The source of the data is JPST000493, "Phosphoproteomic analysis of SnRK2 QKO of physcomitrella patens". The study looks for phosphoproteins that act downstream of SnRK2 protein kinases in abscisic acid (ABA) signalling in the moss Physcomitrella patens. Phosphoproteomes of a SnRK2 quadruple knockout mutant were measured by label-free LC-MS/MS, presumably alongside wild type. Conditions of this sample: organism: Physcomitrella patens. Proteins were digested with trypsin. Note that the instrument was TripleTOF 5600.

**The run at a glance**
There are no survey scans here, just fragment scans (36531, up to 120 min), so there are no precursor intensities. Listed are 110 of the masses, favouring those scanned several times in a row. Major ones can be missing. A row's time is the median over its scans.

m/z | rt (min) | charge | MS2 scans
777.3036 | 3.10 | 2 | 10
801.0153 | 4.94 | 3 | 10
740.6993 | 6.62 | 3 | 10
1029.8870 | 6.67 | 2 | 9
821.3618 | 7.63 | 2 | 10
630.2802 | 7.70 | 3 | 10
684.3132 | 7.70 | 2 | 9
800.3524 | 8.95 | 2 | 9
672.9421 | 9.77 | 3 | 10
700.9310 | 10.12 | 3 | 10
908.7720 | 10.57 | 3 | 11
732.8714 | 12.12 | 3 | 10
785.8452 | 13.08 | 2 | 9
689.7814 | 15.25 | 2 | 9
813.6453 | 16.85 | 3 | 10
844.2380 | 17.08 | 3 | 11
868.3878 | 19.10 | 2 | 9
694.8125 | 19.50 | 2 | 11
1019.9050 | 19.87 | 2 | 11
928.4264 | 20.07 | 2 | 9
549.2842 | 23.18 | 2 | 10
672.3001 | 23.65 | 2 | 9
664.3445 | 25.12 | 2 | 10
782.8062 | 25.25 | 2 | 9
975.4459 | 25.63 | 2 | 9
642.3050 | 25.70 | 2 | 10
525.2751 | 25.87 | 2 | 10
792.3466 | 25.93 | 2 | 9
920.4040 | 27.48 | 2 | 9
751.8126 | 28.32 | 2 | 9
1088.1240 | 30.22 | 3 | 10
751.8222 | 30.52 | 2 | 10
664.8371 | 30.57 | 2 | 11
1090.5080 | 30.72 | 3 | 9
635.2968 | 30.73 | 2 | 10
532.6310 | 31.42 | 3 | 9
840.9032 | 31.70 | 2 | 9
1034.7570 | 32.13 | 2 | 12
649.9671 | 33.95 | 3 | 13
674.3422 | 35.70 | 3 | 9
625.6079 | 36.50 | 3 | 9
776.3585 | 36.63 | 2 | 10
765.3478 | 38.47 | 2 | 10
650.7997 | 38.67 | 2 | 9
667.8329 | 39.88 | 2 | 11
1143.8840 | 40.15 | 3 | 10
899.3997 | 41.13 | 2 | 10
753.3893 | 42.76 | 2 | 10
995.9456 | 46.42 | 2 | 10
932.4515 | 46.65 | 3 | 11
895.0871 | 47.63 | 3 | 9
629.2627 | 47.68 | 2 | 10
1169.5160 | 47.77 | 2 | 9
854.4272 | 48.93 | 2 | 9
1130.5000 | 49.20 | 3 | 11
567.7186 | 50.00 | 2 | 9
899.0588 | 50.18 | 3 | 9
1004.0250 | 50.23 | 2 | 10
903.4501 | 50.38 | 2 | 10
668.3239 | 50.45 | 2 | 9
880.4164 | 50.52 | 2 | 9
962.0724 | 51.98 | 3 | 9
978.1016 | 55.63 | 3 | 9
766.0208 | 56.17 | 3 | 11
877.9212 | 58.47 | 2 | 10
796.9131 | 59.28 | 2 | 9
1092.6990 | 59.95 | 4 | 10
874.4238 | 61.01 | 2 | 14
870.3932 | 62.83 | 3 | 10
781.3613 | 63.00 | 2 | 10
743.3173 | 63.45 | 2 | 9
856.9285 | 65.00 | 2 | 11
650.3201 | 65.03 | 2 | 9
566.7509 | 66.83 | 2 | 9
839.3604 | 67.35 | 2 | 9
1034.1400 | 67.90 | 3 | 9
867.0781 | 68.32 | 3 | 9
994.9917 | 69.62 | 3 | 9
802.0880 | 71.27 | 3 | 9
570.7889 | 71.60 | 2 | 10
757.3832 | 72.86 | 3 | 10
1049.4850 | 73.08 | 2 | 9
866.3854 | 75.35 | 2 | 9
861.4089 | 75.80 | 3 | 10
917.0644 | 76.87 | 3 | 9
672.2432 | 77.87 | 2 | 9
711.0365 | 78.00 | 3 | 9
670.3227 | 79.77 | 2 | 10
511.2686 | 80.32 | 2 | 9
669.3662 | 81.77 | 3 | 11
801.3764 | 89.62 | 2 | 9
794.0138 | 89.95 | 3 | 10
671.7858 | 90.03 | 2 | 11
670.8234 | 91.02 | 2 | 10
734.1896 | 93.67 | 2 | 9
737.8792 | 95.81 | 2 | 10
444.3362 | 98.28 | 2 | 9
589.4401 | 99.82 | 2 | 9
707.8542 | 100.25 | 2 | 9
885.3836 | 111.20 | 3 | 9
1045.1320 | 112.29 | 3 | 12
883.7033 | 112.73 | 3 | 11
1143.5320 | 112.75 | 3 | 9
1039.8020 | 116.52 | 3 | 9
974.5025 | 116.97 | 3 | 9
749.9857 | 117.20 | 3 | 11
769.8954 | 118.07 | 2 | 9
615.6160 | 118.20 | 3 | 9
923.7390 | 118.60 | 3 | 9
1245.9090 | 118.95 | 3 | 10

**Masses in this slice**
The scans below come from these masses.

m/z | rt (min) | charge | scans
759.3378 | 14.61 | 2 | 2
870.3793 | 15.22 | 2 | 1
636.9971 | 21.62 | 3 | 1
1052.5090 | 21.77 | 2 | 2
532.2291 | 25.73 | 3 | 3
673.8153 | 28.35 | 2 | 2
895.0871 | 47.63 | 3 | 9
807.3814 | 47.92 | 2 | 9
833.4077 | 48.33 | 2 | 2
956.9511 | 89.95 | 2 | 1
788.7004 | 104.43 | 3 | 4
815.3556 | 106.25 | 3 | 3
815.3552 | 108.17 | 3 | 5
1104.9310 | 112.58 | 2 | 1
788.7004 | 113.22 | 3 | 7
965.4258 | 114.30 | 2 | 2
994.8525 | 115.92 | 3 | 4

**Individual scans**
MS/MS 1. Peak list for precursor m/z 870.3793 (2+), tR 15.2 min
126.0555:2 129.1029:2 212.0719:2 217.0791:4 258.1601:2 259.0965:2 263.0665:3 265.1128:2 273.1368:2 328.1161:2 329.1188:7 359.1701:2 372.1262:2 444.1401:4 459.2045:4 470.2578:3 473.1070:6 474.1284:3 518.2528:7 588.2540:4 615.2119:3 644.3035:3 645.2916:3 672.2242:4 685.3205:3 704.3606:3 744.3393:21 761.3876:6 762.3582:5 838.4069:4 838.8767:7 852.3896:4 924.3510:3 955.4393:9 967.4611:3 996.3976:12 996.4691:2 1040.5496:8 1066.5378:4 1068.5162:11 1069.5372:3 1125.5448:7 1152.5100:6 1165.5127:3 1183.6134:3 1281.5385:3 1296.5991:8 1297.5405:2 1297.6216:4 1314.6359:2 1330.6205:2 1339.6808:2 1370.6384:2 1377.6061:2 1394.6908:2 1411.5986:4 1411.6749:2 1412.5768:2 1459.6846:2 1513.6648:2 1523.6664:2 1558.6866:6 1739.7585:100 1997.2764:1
Fragment ions: y2+ (329.1188) | y3+ (444.1401) | y5+ (615.2119) | y6+ (672.2242) | y9+ (996.3976) | y10+ (1152.5100) | y11+ (1281.5385) | y13+ (1523.6664) | y13++ (762.3582) | b2+ (217.0791) | b4+ (459.2045) | b5+ (588.2540) | b6+ (744.3393) | b8+ (955.4393) | b9+ (1068.5162) | b10+ (1125.5448) | b12+ (1296.5991) | b14+ (1558.6866) | y12-CH4SO+ (1330.6205) | y12-NH3+ (1377.6061) | b3-H2O+ (328.1161)
Sequence: SEELERPNLGGNDM(ox)Y (99%)

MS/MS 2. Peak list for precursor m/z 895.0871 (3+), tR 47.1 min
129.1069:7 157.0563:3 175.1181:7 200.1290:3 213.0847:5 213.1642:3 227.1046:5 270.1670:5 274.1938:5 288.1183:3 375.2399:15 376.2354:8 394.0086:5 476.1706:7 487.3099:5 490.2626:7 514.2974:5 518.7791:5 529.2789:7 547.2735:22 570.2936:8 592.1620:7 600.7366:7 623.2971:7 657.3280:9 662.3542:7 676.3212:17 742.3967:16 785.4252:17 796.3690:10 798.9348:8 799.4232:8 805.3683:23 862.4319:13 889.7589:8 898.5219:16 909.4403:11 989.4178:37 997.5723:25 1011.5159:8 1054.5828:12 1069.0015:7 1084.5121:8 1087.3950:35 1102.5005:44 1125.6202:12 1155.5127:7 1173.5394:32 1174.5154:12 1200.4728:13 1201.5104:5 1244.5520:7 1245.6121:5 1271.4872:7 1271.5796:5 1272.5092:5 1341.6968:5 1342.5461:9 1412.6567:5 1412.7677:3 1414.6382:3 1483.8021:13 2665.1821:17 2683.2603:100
Fragment ions: y1+ (175.1181) | y3+ (375.2399) | y4+ (490.2626) | y5+ (547.2735) | y6+ (676.3212) | y7+ (805.3683) | y9+ (1087.3950) | y10+ (1200.4728) | y10++ (600.7366) | y12+ (1342.5461) | b8+ (785.4252) | b10+ (997.5723) | b11+ (1054.5828) | b12+ (1125.6202) | b14+ (1341.6968) | b16+ (1483.8021) | b16++ (742.3967) | b17++ (798.9348) | b21++ (1069.0015) | y5-H2O+ (529.2789) | y9-H3PO4+ (989.4178) | y10-H3PO4+ (1102.5005) | y11-H3PO4+ (1173.5394) | y12-H3PO4+ (1244.5520) | b14-H2O++ (662.3542) | p-H3PO4+++ (862.4319) | p+ (2683.2603) | int(ASE) (288.1183)
Sequence: KSPTSQGVLVGASEAAIS(ph)DEEGDTVR (99%)

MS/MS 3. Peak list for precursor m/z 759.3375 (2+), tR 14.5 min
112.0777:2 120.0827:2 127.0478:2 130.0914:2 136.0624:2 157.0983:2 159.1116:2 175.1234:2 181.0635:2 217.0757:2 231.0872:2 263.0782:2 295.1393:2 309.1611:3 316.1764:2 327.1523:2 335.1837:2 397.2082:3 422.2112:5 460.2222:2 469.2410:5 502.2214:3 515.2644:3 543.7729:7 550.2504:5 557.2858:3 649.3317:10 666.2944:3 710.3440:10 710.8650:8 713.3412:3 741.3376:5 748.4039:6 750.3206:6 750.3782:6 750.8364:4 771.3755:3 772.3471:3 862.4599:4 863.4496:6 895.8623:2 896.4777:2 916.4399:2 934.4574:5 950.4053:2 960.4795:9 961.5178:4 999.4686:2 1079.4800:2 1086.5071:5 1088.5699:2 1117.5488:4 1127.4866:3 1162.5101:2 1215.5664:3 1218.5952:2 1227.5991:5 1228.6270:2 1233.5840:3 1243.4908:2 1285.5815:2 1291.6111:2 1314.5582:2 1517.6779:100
Fragment ions: y3+ (422.2112) | y5+ (649.3317) | y6+ (748.4039) | y8+ (960.4795) | y9+ (1127.4866) | y11++ (666.2944) | b11+ (1243.4908) | y9-H3PO4++ (515.2644) | y10-H3PO4+ (1086.5071) | y10-H3PO4++ (543.7729) | y11-H3PO4+ (1233.5840) | y11-NH3+ (1314.5582) | b5-H3PO4+ (460.2222) | b8-H3PO4+ (771.3755) | b9-H2O+ (950.4053) | a2+ (159.1116) | p-H3PO4++ (710.3440) | p-H2O++ (750.3206) | p-NH3++ (750.8364) | p+ (1517.6779) | imm. F (120.0827)
Sequence: VSFGS(ph)PDVVQM(ox)QK (99%)

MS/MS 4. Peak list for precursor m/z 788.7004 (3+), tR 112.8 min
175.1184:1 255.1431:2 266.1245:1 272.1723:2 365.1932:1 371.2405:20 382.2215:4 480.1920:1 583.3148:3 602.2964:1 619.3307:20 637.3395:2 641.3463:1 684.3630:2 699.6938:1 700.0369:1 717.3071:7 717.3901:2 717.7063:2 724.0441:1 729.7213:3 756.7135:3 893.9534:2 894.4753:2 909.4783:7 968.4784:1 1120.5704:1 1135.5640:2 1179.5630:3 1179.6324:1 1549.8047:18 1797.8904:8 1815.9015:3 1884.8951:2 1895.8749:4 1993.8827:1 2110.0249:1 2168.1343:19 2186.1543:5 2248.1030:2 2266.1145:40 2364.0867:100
Fragment ions: y1+ (175.1184) | y2+ (272.1723) | y3+ (371.2405) | y5+ (583.3148) | y6+ (684.3630) | y8+ (909.4783) | y15+ (1549.8047) | y18+ (1884.8951) | b4+ (480.1920) | b19+ (1993.8827) | y2-NH3+ (255.1431) | y10-NH3+ (1135.5640) | y18-H3PO4++ (893.9534) | y20-H3PO4+ (2110.0249) | b4-H3PO4+ (382.2215) | b7-H3PO4+ (717.3071) | b19-H3PO4+ (1895.8749) | p+ (2364.0867)
Sequence: VGS(ph)RPGT(ph)PGGVSSRPQTPDVPR (40%) or VGS(ph)RPGTPGGVSS(ph)RPQTPDVPR (25%) or VGS(ph)RPGTPGGVS(ph)SRPQTPDVPR (20%)

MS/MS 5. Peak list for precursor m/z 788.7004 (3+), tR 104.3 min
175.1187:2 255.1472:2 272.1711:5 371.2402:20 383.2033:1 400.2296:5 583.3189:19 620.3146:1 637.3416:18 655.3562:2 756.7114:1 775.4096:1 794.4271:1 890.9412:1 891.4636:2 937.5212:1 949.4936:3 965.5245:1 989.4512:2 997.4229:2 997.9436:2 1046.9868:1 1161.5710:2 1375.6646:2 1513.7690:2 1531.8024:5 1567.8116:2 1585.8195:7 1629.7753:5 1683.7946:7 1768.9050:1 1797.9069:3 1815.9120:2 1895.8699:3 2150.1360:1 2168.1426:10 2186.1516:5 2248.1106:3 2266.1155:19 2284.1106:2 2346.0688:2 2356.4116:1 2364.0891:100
Fragment ions: y1+ (175.1187) | y2+ (272.1711) | y3+ (371.2402) | y5+ (583.3189) | y8+ (989.4512) | y15+ (1629.7753) | b4+ (400.2296) | b19++ (997.4229) | y2-NH3+ (255.1472) | y8-H3PO4+ (891.4636) | y15-H3PO4+ (1531.8024) | b4-NH3+ (383.2033) | b7-H3PO4+ (637.3416) | b17-H3PO4+ (1683.7946) | b19-H3PO4+ (1895.8699) | p+ (2364.0891)
Sequence: VGSRPGT(ph)PGGVSSRPQT(ph)PDVPR (35%) or VGSRPGTPGGVS(ph)SRPQT(ph)PDVPR (25%) or VGSRPGTPGGVSS(ph)RPQT(ph)PDVPR (25%)

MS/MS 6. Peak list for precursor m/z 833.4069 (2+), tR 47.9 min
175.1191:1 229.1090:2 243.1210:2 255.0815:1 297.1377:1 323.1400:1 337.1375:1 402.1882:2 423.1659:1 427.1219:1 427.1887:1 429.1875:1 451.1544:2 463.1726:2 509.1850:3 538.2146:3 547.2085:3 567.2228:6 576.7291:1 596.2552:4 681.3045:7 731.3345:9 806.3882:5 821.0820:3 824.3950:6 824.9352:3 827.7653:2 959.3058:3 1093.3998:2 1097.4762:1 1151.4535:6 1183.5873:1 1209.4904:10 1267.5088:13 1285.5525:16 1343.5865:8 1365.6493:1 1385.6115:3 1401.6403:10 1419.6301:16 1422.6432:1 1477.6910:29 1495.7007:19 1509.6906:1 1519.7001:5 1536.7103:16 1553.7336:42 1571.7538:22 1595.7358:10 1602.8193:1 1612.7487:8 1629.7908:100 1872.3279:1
Fragment ions: none
Sequence: unassigned

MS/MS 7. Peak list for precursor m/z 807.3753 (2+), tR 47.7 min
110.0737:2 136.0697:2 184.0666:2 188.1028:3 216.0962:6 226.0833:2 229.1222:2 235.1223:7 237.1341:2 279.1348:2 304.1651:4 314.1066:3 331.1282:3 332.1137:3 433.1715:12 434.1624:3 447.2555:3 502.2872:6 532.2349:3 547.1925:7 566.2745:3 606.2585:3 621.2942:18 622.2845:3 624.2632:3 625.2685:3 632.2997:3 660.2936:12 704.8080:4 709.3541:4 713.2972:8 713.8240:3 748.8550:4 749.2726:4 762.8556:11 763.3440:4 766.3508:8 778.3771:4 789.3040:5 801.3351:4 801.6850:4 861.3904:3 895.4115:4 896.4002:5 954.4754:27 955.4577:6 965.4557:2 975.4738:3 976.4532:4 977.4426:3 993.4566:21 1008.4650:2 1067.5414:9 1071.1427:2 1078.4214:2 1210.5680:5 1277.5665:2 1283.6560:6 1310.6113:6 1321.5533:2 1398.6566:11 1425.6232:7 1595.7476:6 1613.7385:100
Fragment ions: y2+ (314.1066) | y8+ (954.4754) | y9+ (1067.5414) | y12+ (1398.6566) | b2+ (216.0962) | b5+ (547.1925) | b6+ (660.2936) | a2+ (188.1028) | p+ (1613.7385)
Sequence: QSESDLQKALAES(ph)K (45%) or QSESDLQKAIAES(ph)K (45%)

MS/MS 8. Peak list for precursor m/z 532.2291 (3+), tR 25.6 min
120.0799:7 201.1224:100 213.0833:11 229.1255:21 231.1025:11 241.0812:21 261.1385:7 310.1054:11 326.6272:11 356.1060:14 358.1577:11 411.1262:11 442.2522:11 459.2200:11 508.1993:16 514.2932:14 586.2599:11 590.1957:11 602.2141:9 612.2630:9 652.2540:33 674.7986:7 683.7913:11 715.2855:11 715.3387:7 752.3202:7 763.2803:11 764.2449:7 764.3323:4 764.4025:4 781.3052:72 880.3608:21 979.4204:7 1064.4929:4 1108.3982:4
Fragment ions: y4+ (781.3052) | y5+ (880.3608) | y9++ (683.7913) | b3+ (358.1577) | y4-H2O+ (763.2803) | a2+ (201.1224)
Sequence: DIEEDIVPTC(gsh)R (35%)

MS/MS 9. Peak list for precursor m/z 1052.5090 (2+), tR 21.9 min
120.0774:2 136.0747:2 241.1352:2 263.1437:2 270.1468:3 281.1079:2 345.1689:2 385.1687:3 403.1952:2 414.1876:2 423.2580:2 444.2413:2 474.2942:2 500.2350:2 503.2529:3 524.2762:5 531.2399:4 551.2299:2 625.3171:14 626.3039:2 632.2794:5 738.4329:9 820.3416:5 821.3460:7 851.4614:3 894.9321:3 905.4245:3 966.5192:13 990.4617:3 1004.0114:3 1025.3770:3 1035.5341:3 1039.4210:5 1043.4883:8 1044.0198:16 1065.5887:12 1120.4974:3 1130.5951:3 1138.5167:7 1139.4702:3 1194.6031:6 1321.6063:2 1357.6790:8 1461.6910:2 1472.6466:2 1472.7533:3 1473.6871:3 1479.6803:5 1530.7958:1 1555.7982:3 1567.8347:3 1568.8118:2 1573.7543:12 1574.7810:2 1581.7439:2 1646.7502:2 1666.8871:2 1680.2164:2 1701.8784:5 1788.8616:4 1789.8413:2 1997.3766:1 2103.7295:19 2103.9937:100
Fragment ions: y4+ (524.2762) | y8+ (966.5192) | y9+ (1065.5887) | y11+ (1357.6790) | y13+ (1573.7543) | y15+ (1788.8616) | y15++ (894.9321) | b5+ (531.2399) | b6+ (632.2794) | b9+ (1039.4210) | b13+ (1479.6803) | b4-H2O+ (385.1687) | b10-H2O+ (1120.4974) | b13-H2O+ (1461.6910) | p-H2O++ (1043.4883) | p+ (2103.9937) | imm. Y (136.0747)
Sequence: DTVSQTDYEVDLITTFTR (90%)

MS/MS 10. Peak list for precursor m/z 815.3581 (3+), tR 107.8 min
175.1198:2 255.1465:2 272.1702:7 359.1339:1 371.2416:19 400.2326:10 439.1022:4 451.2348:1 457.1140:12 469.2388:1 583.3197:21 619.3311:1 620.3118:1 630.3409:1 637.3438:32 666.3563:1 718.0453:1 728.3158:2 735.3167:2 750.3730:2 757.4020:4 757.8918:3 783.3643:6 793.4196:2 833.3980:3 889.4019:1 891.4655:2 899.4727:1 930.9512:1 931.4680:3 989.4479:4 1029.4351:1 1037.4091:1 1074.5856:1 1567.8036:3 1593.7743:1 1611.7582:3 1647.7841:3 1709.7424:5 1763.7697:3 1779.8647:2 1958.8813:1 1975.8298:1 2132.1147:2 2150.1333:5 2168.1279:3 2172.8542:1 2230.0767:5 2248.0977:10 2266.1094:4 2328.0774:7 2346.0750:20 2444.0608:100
Fragment ions: y1+ (175.1198) | y2+ (272.1702) | y3+ (371.2416) | y5+ (583.3197) | y8+ (989.4479) | y15+ (1709.7424) | b4+ (400.2326) | b7+ (735.3167) | b9+ (889.4019) | b14++ (728.3158) | b19++ (1037.4091) | b20+ (2172.8542) | y2-NH3+ (255.1465) | y4-NH3+ (469.2388) | y6-H3PO4+ (666.3563) | y8-H3PO4+ (891.4655) | y15-H3PO4+ (1611.7582) | b7-H3PO4+ (637.3438) | b17-H3PO4+ (1763.7697) | b19-H3PO4+ (1975.8298) | p+ (2444.0608)
Sequence: VGSRPGT(ph)PGGVS(ph)SRPQT(ph)PDVPR (45%) or VGSRPGT(ph)PGGVSS(ph)RPQT(ph)PDVPR (35%)

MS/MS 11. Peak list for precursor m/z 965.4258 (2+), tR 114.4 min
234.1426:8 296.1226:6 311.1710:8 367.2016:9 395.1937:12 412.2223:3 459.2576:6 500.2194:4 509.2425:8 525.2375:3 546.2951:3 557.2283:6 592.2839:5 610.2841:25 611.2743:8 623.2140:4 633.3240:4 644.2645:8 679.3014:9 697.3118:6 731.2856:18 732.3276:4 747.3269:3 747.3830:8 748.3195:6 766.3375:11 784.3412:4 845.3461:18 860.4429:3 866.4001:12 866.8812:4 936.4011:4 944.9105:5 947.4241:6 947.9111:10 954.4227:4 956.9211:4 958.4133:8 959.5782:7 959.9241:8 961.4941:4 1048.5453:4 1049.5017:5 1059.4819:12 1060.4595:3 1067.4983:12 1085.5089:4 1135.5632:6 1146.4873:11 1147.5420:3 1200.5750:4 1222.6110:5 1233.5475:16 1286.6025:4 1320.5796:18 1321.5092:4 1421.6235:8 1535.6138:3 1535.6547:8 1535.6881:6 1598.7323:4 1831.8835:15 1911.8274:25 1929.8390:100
Fragment ions: y2+ (234.1426) | y4+ (500.2194) | y5+ (557.2283) | y6+ (644.2645) | y7+ (731.2856) | y8+ (845.3461) | y9+ (958.4133) | y10+ (1059.4819) | y11+ (1146.4873) | y12+ (1233.5475) | y13+ (1320.5796) | y14+ (1421.6235) | y15+ (1535.6547) | y17++ (866.4001) | b3+ (296.1226) | b4+ (395.1937) | b5+ (509.2425) | b6+ (610.2841) | b7+ (697.3118) | b8+ (784.3412) | b11+ (1085.5089) | b13+ (1286.6025) | y5-H3PO4+ (459.2576) | y6-H3PO4+ (546.2951) | y7-H3PO4+ (633.3240) | y9-H3PO4+ (860.4429) | y10-H3PO4+ (961.4941) | y11-H3PO4+ (1048.5453) | y12-H3PO4+ (1135.5632) | y13-H3PO4+ (1222.6110) | b6-H2O+ (592.2839) | b7-H2O+ (679.3014) | b8-H2O+ (766.3375) | b10-H2O+ (954.4227) | b11-H2O+ (1067.4983) | b17-H3PO4+ (1598.7323) | p-NH3++ (956.9211) | p+ (1929.8390) | int(PVN) (311.1710) | int(PVNT) (412.2223)
Sequence: (pyro)-QSPVNTSSSTLNSSGS(ph)VSK (85%) or (pyro)-QSPVNTSSSTLNSSGSVS(ph)K (10%)

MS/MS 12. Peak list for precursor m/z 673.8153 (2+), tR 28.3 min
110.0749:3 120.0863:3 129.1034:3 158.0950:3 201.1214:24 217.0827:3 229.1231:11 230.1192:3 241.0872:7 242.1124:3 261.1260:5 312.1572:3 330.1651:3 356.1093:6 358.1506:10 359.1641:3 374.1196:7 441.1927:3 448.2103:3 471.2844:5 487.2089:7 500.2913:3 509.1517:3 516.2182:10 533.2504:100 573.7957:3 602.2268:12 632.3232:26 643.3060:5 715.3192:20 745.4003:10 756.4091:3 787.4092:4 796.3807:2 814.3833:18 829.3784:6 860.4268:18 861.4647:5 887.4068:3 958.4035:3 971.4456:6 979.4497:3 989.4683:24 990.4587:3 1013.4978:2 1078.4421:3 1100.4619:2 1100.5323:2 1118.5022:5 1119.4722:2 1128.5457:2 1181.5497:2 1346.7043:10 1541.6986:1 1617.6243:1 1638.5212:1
Fragment ions: y4+ (533.2504) | y5+ (632.3232) | y6+ (745.4003) | y7+ (860.4268) | y8+ (989.4683) | y9+ (1118.5022) | b4+ (487.2089) | b5+ (602.2268) | b6+ (715.3192) | b7+ (814.3833) | y1-NH3+ (158.0950) | y4-NH3+ (516.2182) | y8-H2O+ (971.4456) | b7-H2O+ (796.3807) | a2+ (201.1214) | a3+ (330.1651) | int(EED-H2O) (356.1093) | int(EED) (374.1196)
Sequence: DIEEDIVPTC(cam)R (99%)

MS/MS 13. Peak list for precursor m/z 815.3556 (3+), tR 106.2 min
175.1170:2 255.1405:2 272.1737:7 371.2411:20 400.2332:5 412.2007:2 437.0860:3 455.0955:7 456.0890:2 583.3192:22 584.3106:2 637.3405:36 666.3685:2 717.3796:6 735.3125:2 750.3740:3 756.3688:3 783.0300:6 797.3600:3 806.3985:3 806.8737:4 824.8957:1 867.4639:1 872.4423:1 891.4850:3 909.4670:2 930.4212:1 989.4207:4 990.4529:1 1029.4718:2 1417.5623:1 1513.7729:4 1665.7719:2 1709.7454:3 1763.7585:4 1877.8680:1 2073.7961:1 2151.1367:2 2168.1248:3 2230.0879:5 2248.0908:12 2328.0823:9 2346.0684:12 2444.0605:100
Fragment ions: y1+ (175.1170) | y2+ (272.1737) | y3+ (371.2411) | y5+ (583.3192) | y15+ (1709.7454) | b4+ (400.2332) | b7+ (735.3125) | b19+ (2073.7961) | y2-NH3+ (255.1405) | y6-H3PO4+ (666.3685) | y8-H3PO4+ (891.4850) | y15-H3PO4++ (806.3985) | b7-H3PO4+ (637.3405) | b17-H3PO4+ (1763.7585) | p+ (2444.0605)
Sequence: VGSRPGT(ph)PGGVSS(ph)RPQT(ph)PDVPR (30%) or VGSRPGT(ph)PGGVS(ph)SRPQT(ph)PDVPR (30%) or VGSRPGT(ph)PGGVS(ph)S(ph)RPQTPDVPR (20%)

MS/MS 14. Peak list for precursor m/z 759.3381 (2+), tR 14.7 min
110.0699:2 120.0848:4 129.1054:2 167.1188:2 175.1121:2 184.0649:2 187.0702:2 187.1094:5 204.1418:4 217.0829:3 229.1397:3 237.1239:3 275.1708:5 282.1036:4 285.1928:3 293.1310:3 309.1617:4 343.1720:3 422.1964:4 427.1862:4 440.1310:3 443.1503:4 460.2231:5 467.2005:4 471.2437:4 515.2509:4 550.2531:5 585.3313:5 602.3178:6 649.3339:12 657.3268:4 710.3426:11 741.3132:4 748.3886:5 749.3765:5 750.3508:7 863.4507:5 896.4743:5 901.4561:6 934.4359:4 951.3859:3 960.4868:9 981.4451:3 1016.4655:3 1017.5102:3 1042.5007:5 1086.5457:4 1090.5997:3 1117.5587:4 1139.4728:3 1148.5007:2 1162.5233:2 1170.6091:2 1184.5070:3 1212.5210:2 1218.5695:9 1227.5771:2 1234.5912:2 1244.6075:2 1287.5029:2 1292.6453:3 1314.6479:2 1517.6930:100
The same precursor as scan 3 and at about the same time. The peaks in common include that scan's y5+, y6+ and y8+.
Fragment ions: y2+ (275.1708) | y5+ (649.3339) | y6+ (748.3886) | y8+ (960.4868) | y10+ (1184.5070) | b2+ (187.1094) | y9-H3PO4++ (515.2509) | y10-H3PO4+ (1086.5457) | b5-H3PO4+ (460.2231) | p-H3PO4++ (710.3426)
Sequence: VSFGS(ph)PDVVQM(ox)QK (99%)

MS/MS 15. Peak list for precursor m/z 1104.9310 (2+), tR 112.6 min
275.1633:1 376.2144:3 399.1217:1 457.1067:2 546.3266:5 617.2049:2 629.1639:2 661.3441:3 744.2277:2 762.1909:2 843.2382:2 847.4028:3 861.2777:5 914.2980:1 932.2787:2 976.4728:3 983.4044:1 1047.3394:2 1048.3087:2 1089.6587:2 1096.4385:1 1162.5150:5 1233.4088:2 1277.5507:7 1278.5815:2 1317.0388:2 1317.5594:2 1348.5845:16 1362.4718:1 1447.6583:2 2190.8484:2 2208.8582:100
Fragment ions: y4+ (376.2144) | y6+ (546.3266) | y7+ (661.3441) | y9+ (847.4028) | y10+ (976.4728) | y12+ (1162.5150) | y13+ (1277.5507) | y14+ (1348.5845) | y15+ (1447.6583) | b7+ (762.1909) | b8+ (861.2777) | b10+ (1047.3394) | b12+ (1233.4088) | b13+ (1362.4718) | b4-H2O+ (399.1217) | b6-H2O+ (629.1639) | b9-H2O+ (914.2980) | p-NH3++ (1096.4385) | p+ (2208.8582)
Sequence: DEGDDDDVADGEEGEDGLTAGK (90%)

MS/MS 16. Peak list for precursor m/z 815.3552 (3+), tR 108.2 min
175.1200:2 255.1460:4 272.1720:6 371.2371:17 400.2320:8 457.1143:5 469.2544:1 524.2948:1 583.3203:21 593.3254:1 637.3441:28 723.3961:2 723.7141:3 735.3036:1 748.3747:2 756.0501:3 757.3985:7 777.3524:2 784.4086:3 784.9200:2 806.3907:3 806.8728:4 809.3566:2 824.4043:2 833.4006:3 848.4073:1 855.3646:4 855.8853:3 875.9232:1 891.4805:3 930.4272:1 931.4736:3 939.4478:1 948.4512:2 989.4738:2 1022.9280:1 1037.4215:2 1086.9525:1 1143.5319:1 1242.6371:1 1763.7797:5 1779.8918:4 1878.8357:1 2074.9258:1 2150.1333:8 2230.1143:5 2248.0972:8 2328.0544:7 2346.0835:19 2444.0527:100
Fragment ions: y1+ (175.1200) | y2+ (272.1720) | y3+ (371.2371) | y5+ (583.3203) | y15++ (855.3646) | y18++ (1022.9280) | b4+ (400.2320) | b19++ (1037.4215) | b20++ (1086.9525) | y2-NH3+ (255.1460) | y8-H3PO4+ (891.4805) | y9-H3PO4++ (524.2948) | y15-H3PO4++ (806.3907) | b7-H3PO4+ (637.3441) | b17-H3PO4+ (1763.7797) | b20-H3PO4+ (2074.9258) | p-H2O+++ (809.3566) | p+ (2444.0527)
Sequence: VGSRPGT(ph)PGGVSS(ph)RPQT(ph)PDVPR (55%) or VGSRPGT(ph)PGGVS(ph)SRPQT(ph)PDVPR (35%)

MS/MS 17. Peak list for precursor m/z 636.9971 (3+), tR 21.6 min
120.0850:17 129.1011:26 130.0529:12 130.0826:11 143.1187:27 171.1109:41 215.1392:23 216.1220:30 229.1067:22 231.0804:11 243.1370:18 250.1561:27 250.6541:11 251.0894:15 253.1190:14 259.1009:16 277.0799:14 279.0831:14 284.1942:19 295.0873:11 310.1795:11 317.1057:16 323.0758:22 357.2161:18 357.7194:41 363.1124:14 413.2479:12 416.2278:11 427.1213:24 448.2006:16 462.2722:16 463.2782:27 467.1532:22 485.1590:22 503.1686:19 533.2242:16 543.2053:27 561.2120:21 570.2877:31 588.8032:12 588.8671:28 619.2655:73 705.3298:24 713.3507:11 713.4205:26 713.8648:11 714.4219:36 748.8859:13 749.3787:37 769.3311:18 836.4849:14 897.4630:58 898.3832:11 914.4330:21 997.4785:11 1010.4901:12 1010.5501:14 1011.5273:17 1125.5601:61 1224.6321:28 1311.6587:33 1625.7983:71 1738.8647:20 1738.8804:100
Fragment ions: y2+ (310.1795) | y4+ (570.2877) | y7+ (897.4630) | y8+ (1010.5501) | y9+ (1125.5601) | y10+ (1224.6321) | y11+ (1311.6587) | y12++ (713.3507) | y13++ (748.8859) | y14+ (1625.7983) | y15+ (1738.8804) | b2+ (171.1109) | b3+ (284.1942) | y1-H2O+ (129.1011) | a2+ (143.1187)
Sequence: AVLEANSVDINGRPYYK (99%)

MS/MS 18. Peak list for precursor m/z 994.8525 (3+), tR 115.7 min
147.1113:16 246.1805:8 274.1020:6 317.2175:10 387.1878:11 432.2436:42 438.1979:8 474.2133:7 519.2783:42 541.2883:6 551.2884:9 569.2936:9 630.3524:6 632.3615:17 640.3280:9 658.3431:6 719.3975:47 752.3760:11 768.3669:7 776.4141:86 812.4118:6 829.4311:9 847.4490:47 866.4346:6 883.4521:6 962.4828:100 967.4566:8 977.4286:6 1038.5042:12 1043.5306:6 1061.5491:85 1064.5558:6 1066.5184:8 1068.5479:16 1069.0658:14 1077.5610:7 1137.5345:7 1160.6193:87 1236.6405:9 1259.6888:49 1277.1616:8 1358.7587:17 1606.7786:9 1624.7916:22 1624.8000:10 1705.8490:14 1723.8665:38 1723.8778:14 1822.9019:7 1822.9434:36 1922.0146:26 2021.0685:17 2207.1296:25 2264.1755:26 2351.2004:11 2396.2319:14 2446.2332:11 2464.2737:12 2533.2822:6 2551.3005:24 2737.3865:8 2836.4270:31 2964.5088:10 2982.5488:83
Fragment ions: y1+ (147.1113) | y2+ (246.1805) | y3+ (317.2175) | y4+ (432.2436) | y5+ (519.2783) | y6+ (632.3615) | y7+ (719.3975) | y8+ (776.4141) | y9+ (847.4490) | y10+ (962.4828) | y11+ (1061.5491) | y12+ (1160.6193) | y13+ (1259.6888) | y13++ (630.3524) | y14+ (1358.7587) | y27+ (2396.2319) | b4+ (387.1878) | b5+ (474.2133) | b7+ (658.3431) | b12+ (1043.5306) | b19+ (1624.7916) | b20+ (1723.8665) | b21+ (1822.9434) | b22+ (1922.0146) | b23+ (2021.0685) | b24++ (1068.5479) | b25+ (2207.1296) | b26+ (2264.1755) | b27+ (2351.2004) | b28+ (2464.2737) | b29+ (2551.3005) | b31+ (2737.3865) | b32+ (2836.4270) | y9-H2O+ (829.4311) | b6-H2O+ (569.2936) | b7-H2O+ (640.3280) | b9-H2O+ (812.4118) | b10-H2O+ (883.4521) | b18-H2O++ (768.3669) | b19-H2O+ (1606.7786) | b20-H2O+ (1705.8490) | b28-H2O+ (2446.2332) | b29-H2O+ (2533.2822) | p+ (2982.5488) | int(GES) (274.1020)
Sequence: SLGESIATAAAAAHSGSAAVVVVDAGSLSDAVK (99%)

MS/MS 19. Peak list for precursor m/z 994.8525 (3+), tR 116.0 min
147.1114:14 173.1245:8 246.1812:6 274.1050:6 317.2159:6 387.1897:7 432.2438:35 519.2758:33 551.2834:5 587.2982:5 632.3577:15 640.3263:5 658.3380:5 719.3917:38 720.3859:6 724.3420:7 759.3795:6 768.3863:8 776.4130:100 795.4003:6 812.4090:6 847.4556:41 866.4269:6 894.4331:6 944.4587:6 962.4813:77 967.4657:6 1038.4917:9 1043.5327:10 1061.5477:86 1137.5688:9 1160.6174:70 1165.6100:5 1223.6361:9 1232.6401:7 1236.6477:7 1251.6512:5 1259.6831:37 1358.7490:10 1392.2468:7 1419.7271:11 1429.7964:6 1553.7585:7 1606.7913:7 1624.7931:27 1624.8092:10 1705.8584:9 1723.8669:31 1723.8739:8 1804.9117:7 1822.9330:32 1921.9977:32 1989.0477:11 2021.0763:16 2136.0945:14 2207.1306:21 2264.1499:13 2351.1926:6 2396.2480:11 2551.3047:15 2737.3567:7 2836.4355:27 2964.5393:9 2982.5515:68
Same precursor as scan 18 and at about the same time. Recurring here: scan 18's y8+, y9+, y10+, y11+, y12+, y13+, y14+ and y27+.
Fragment ions: y1+ (147.1114) | y2+ (246.1812) | y3+ (317.2159) | y4+ (432.2438) | y5+ (519.2758) | y6+ (632.3577) | y7+ (719.3917) | y8+ (776.4130) | y9+ (847.4556) | y10+ (962.4813) | y11+ (1061.5477) | y12+ (1160.6174) | y13+ (1259.6831) | y14+ (1358.7490) | y15+ (1429.7964) | y27+ (2396.2480) | b4+ (387.1897) | b6+ (587.2982) | b7+ (658.3380) | b8+ (759.3795) | b12+ (1043.5327) | b14+ (1251.6512) | b18+ (1553.7585) | b19+ (1624.7931) | b20+ (1723.8669) | b21+ (1822.9330) | b22+ (1921.9977) | b23+ (2021.0763) | b24+ (2136.0945) | b25+ (2207.1306) | b26+ (2264.1499) | b27+ (2351.1926) | b28++ (1232.6401) | b29+ (2551.3047) | b31+ (2737.3567) | b32+ (2836.4355) | y10-H2O+ (944.4587) | b7-H2O+ (640.3263) | b9-H2O+ (812.4090) | b18-H2O++ (768.3863) | b19-H2O+ (1606.7913) | b20-H2O+ (1705.8584) | b21-H2O+ (1804.9117) | b28-H2O++ (1223.6361) | p+ (2982.5515) | int(GES) (274.1050)
Sequence: SLGESIATAAAAAHSGSAAVVVVDAGSLSDAVK (99%)

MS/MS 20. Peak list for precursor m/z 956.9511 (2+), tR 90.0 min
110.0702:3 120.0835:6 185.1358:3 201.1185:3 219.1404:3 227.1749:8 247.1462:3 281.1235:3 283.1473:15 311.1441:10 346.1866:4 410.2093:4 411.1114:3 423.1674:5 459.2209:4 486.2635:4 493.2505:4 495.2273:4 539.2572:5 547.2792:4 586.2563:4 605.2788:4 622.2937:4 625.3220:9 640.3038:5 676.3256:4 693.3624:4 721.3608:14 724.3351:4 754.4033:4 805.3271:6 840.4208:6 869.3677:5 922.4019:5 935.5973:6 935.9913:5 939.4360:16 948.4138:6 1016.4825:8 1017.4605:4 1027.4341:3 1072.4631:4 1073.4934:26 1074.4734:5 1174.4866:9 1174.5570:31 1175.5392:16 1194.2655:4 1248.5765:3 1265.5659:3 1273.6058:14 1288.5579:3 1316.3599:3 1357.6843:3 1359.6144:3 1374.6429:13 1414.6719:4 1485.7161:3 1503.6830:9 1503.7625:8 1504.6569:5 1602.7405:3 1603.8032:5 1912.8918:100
Fragment ions: y5+ (625.3220) | y8+ (1016.4825) | y9+ (1073.4934) | y10+ (1174.5570) | y11+ (1273.6058) | y12+ (1374.6429) | y13+ (1503.6830) | y14+ (1602.7405) | b2+ (311.1441) | b3+ (410.2093) | b4+ (539.2572) | b5+ (640.3038) | b7+ (840.4208) | b11+ (1288.5579) | b5-H2O+ (622.2937) | b6-H2O+ (721.3608) | a2+ (283.1473) | p+ (1912.8918) | imm. F (120.0835)
Sequence: YFVETVTGFDESSLYR (99%)

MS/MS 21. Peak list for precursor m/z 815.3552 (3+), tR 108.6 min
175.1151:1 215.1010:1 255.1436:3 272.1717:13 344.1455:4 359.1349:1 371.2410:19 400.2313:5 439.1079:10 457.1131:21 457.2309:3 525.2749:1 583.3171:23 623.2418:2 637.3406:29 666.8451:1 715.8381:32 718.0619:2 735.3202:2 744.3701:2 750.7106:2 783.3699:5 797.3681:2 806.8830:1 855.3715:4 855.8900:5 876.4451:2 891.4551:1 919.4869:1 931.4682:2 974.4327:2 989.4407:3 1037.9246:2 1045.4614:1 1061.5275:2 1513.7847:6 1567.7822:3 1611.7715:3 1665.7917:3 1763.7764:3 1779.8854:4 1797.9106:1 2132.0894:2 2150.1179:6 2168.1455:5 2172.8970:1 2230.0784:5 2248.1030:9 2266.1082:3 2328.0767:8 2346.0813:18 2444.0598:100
Fragment ions: y2+ (272.1717) | y3+ (371.2410) | y5+ (583.3171) | y8+ (989.4407) | y15++ (855.3715) | b4+ (400.2313) | b7+ (735.3202) | b20+ (2172.8970) | y2-NH3+ (255.1436) | y15-H3PO4+ (1611.7715) | b7-H3PO4+ (637.3406) | b17-H3PO4+ (1763.7764) | p+ (2444.0598)
Sequence: VGSRPGT(ph)PGGVSS(ph)RPQT(ph)PDVPR (45%) or VGSRPGT(ph)PGGVS(ph)SRPQT(ph)PDVPR (40%)

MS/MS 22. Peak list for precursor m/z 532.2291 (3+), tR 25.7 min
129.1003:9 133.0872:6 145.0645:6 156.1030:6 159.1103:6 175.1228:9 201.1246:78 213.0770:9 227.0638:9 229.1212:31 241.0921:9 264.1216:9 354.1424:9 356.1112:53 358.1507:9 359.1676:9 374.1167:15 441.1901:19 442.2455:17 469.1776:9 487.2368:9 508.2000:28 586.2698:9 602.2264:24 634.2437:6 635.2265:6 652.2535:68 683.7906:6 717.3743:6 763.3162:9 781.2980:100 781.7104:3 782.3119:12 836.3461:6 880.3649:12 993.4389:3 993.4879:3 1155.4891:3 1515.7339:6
Fragment ions: y4+ (781.2980) | y5+ (880.3649) | y6+ (993.4389) | y9++ (683.7906) | b2+ (229.1212) | b5+ (602.2264) | a2+ (201.1246) | int(EED-H2O) (356.1112) | int(EED) (374.1167)
Sequence: DIEEDIVPTC(gsh)R (40%)

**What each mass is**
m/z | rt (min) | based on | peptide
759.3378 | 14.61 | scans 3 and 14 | VSFGS(ph)PDVVQM(ox)QK
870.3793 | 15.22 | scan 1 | SEELERPNLGGNDM(ox)Y
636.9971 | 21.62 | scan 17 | AVLEANSVDINGRPYYK
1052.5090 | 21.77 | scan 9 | DTVSQTDYEVDLITTFTR
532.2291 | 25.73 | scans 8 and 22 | DIEEDIVPTC(gsh)R (only a guess)
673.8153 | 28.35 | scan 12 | DIEEDIVPTC(cam)R
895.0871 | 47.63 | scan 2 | KSPTSQGVLVGASEAAIS(ph)DEEGDTVR
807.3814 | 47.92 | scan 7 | QSESDLQKALAES(ph)K (I or L uncertain)
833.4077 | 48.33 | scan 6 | unknown
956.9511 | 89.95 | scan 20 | YFVETVTGFDESSLYR
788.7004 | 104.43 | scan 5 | VGSRPGT(ph)PGGVSSRPQT(ph)PDVPR (site uncertain)
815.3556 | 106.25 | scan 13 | VGSRPGT(ph)PGGVSS(ph)RPQT(ph)PDVPR (site uncertain)
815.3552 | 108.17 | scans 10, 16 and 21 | VGSRPGT(ph)PGGVSS(ph)RPQT(ph)PDVPR (site uncertain)
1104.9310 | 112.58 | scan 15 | DEGDDDDVADGEEGEDGLTAGK
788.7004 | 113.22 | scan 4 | VGS(ph)RPGT(ph)PGGVSSRPQTPDVPR (site uncertain)
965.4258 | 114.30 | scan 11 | (pyro)-QSPVNTSSSTLNSSGS(ph)VSK (site uncertain)
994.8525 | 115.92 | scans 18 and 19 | SLGESIATAAAAAHSGSAAVVVVDAGSLSDAVK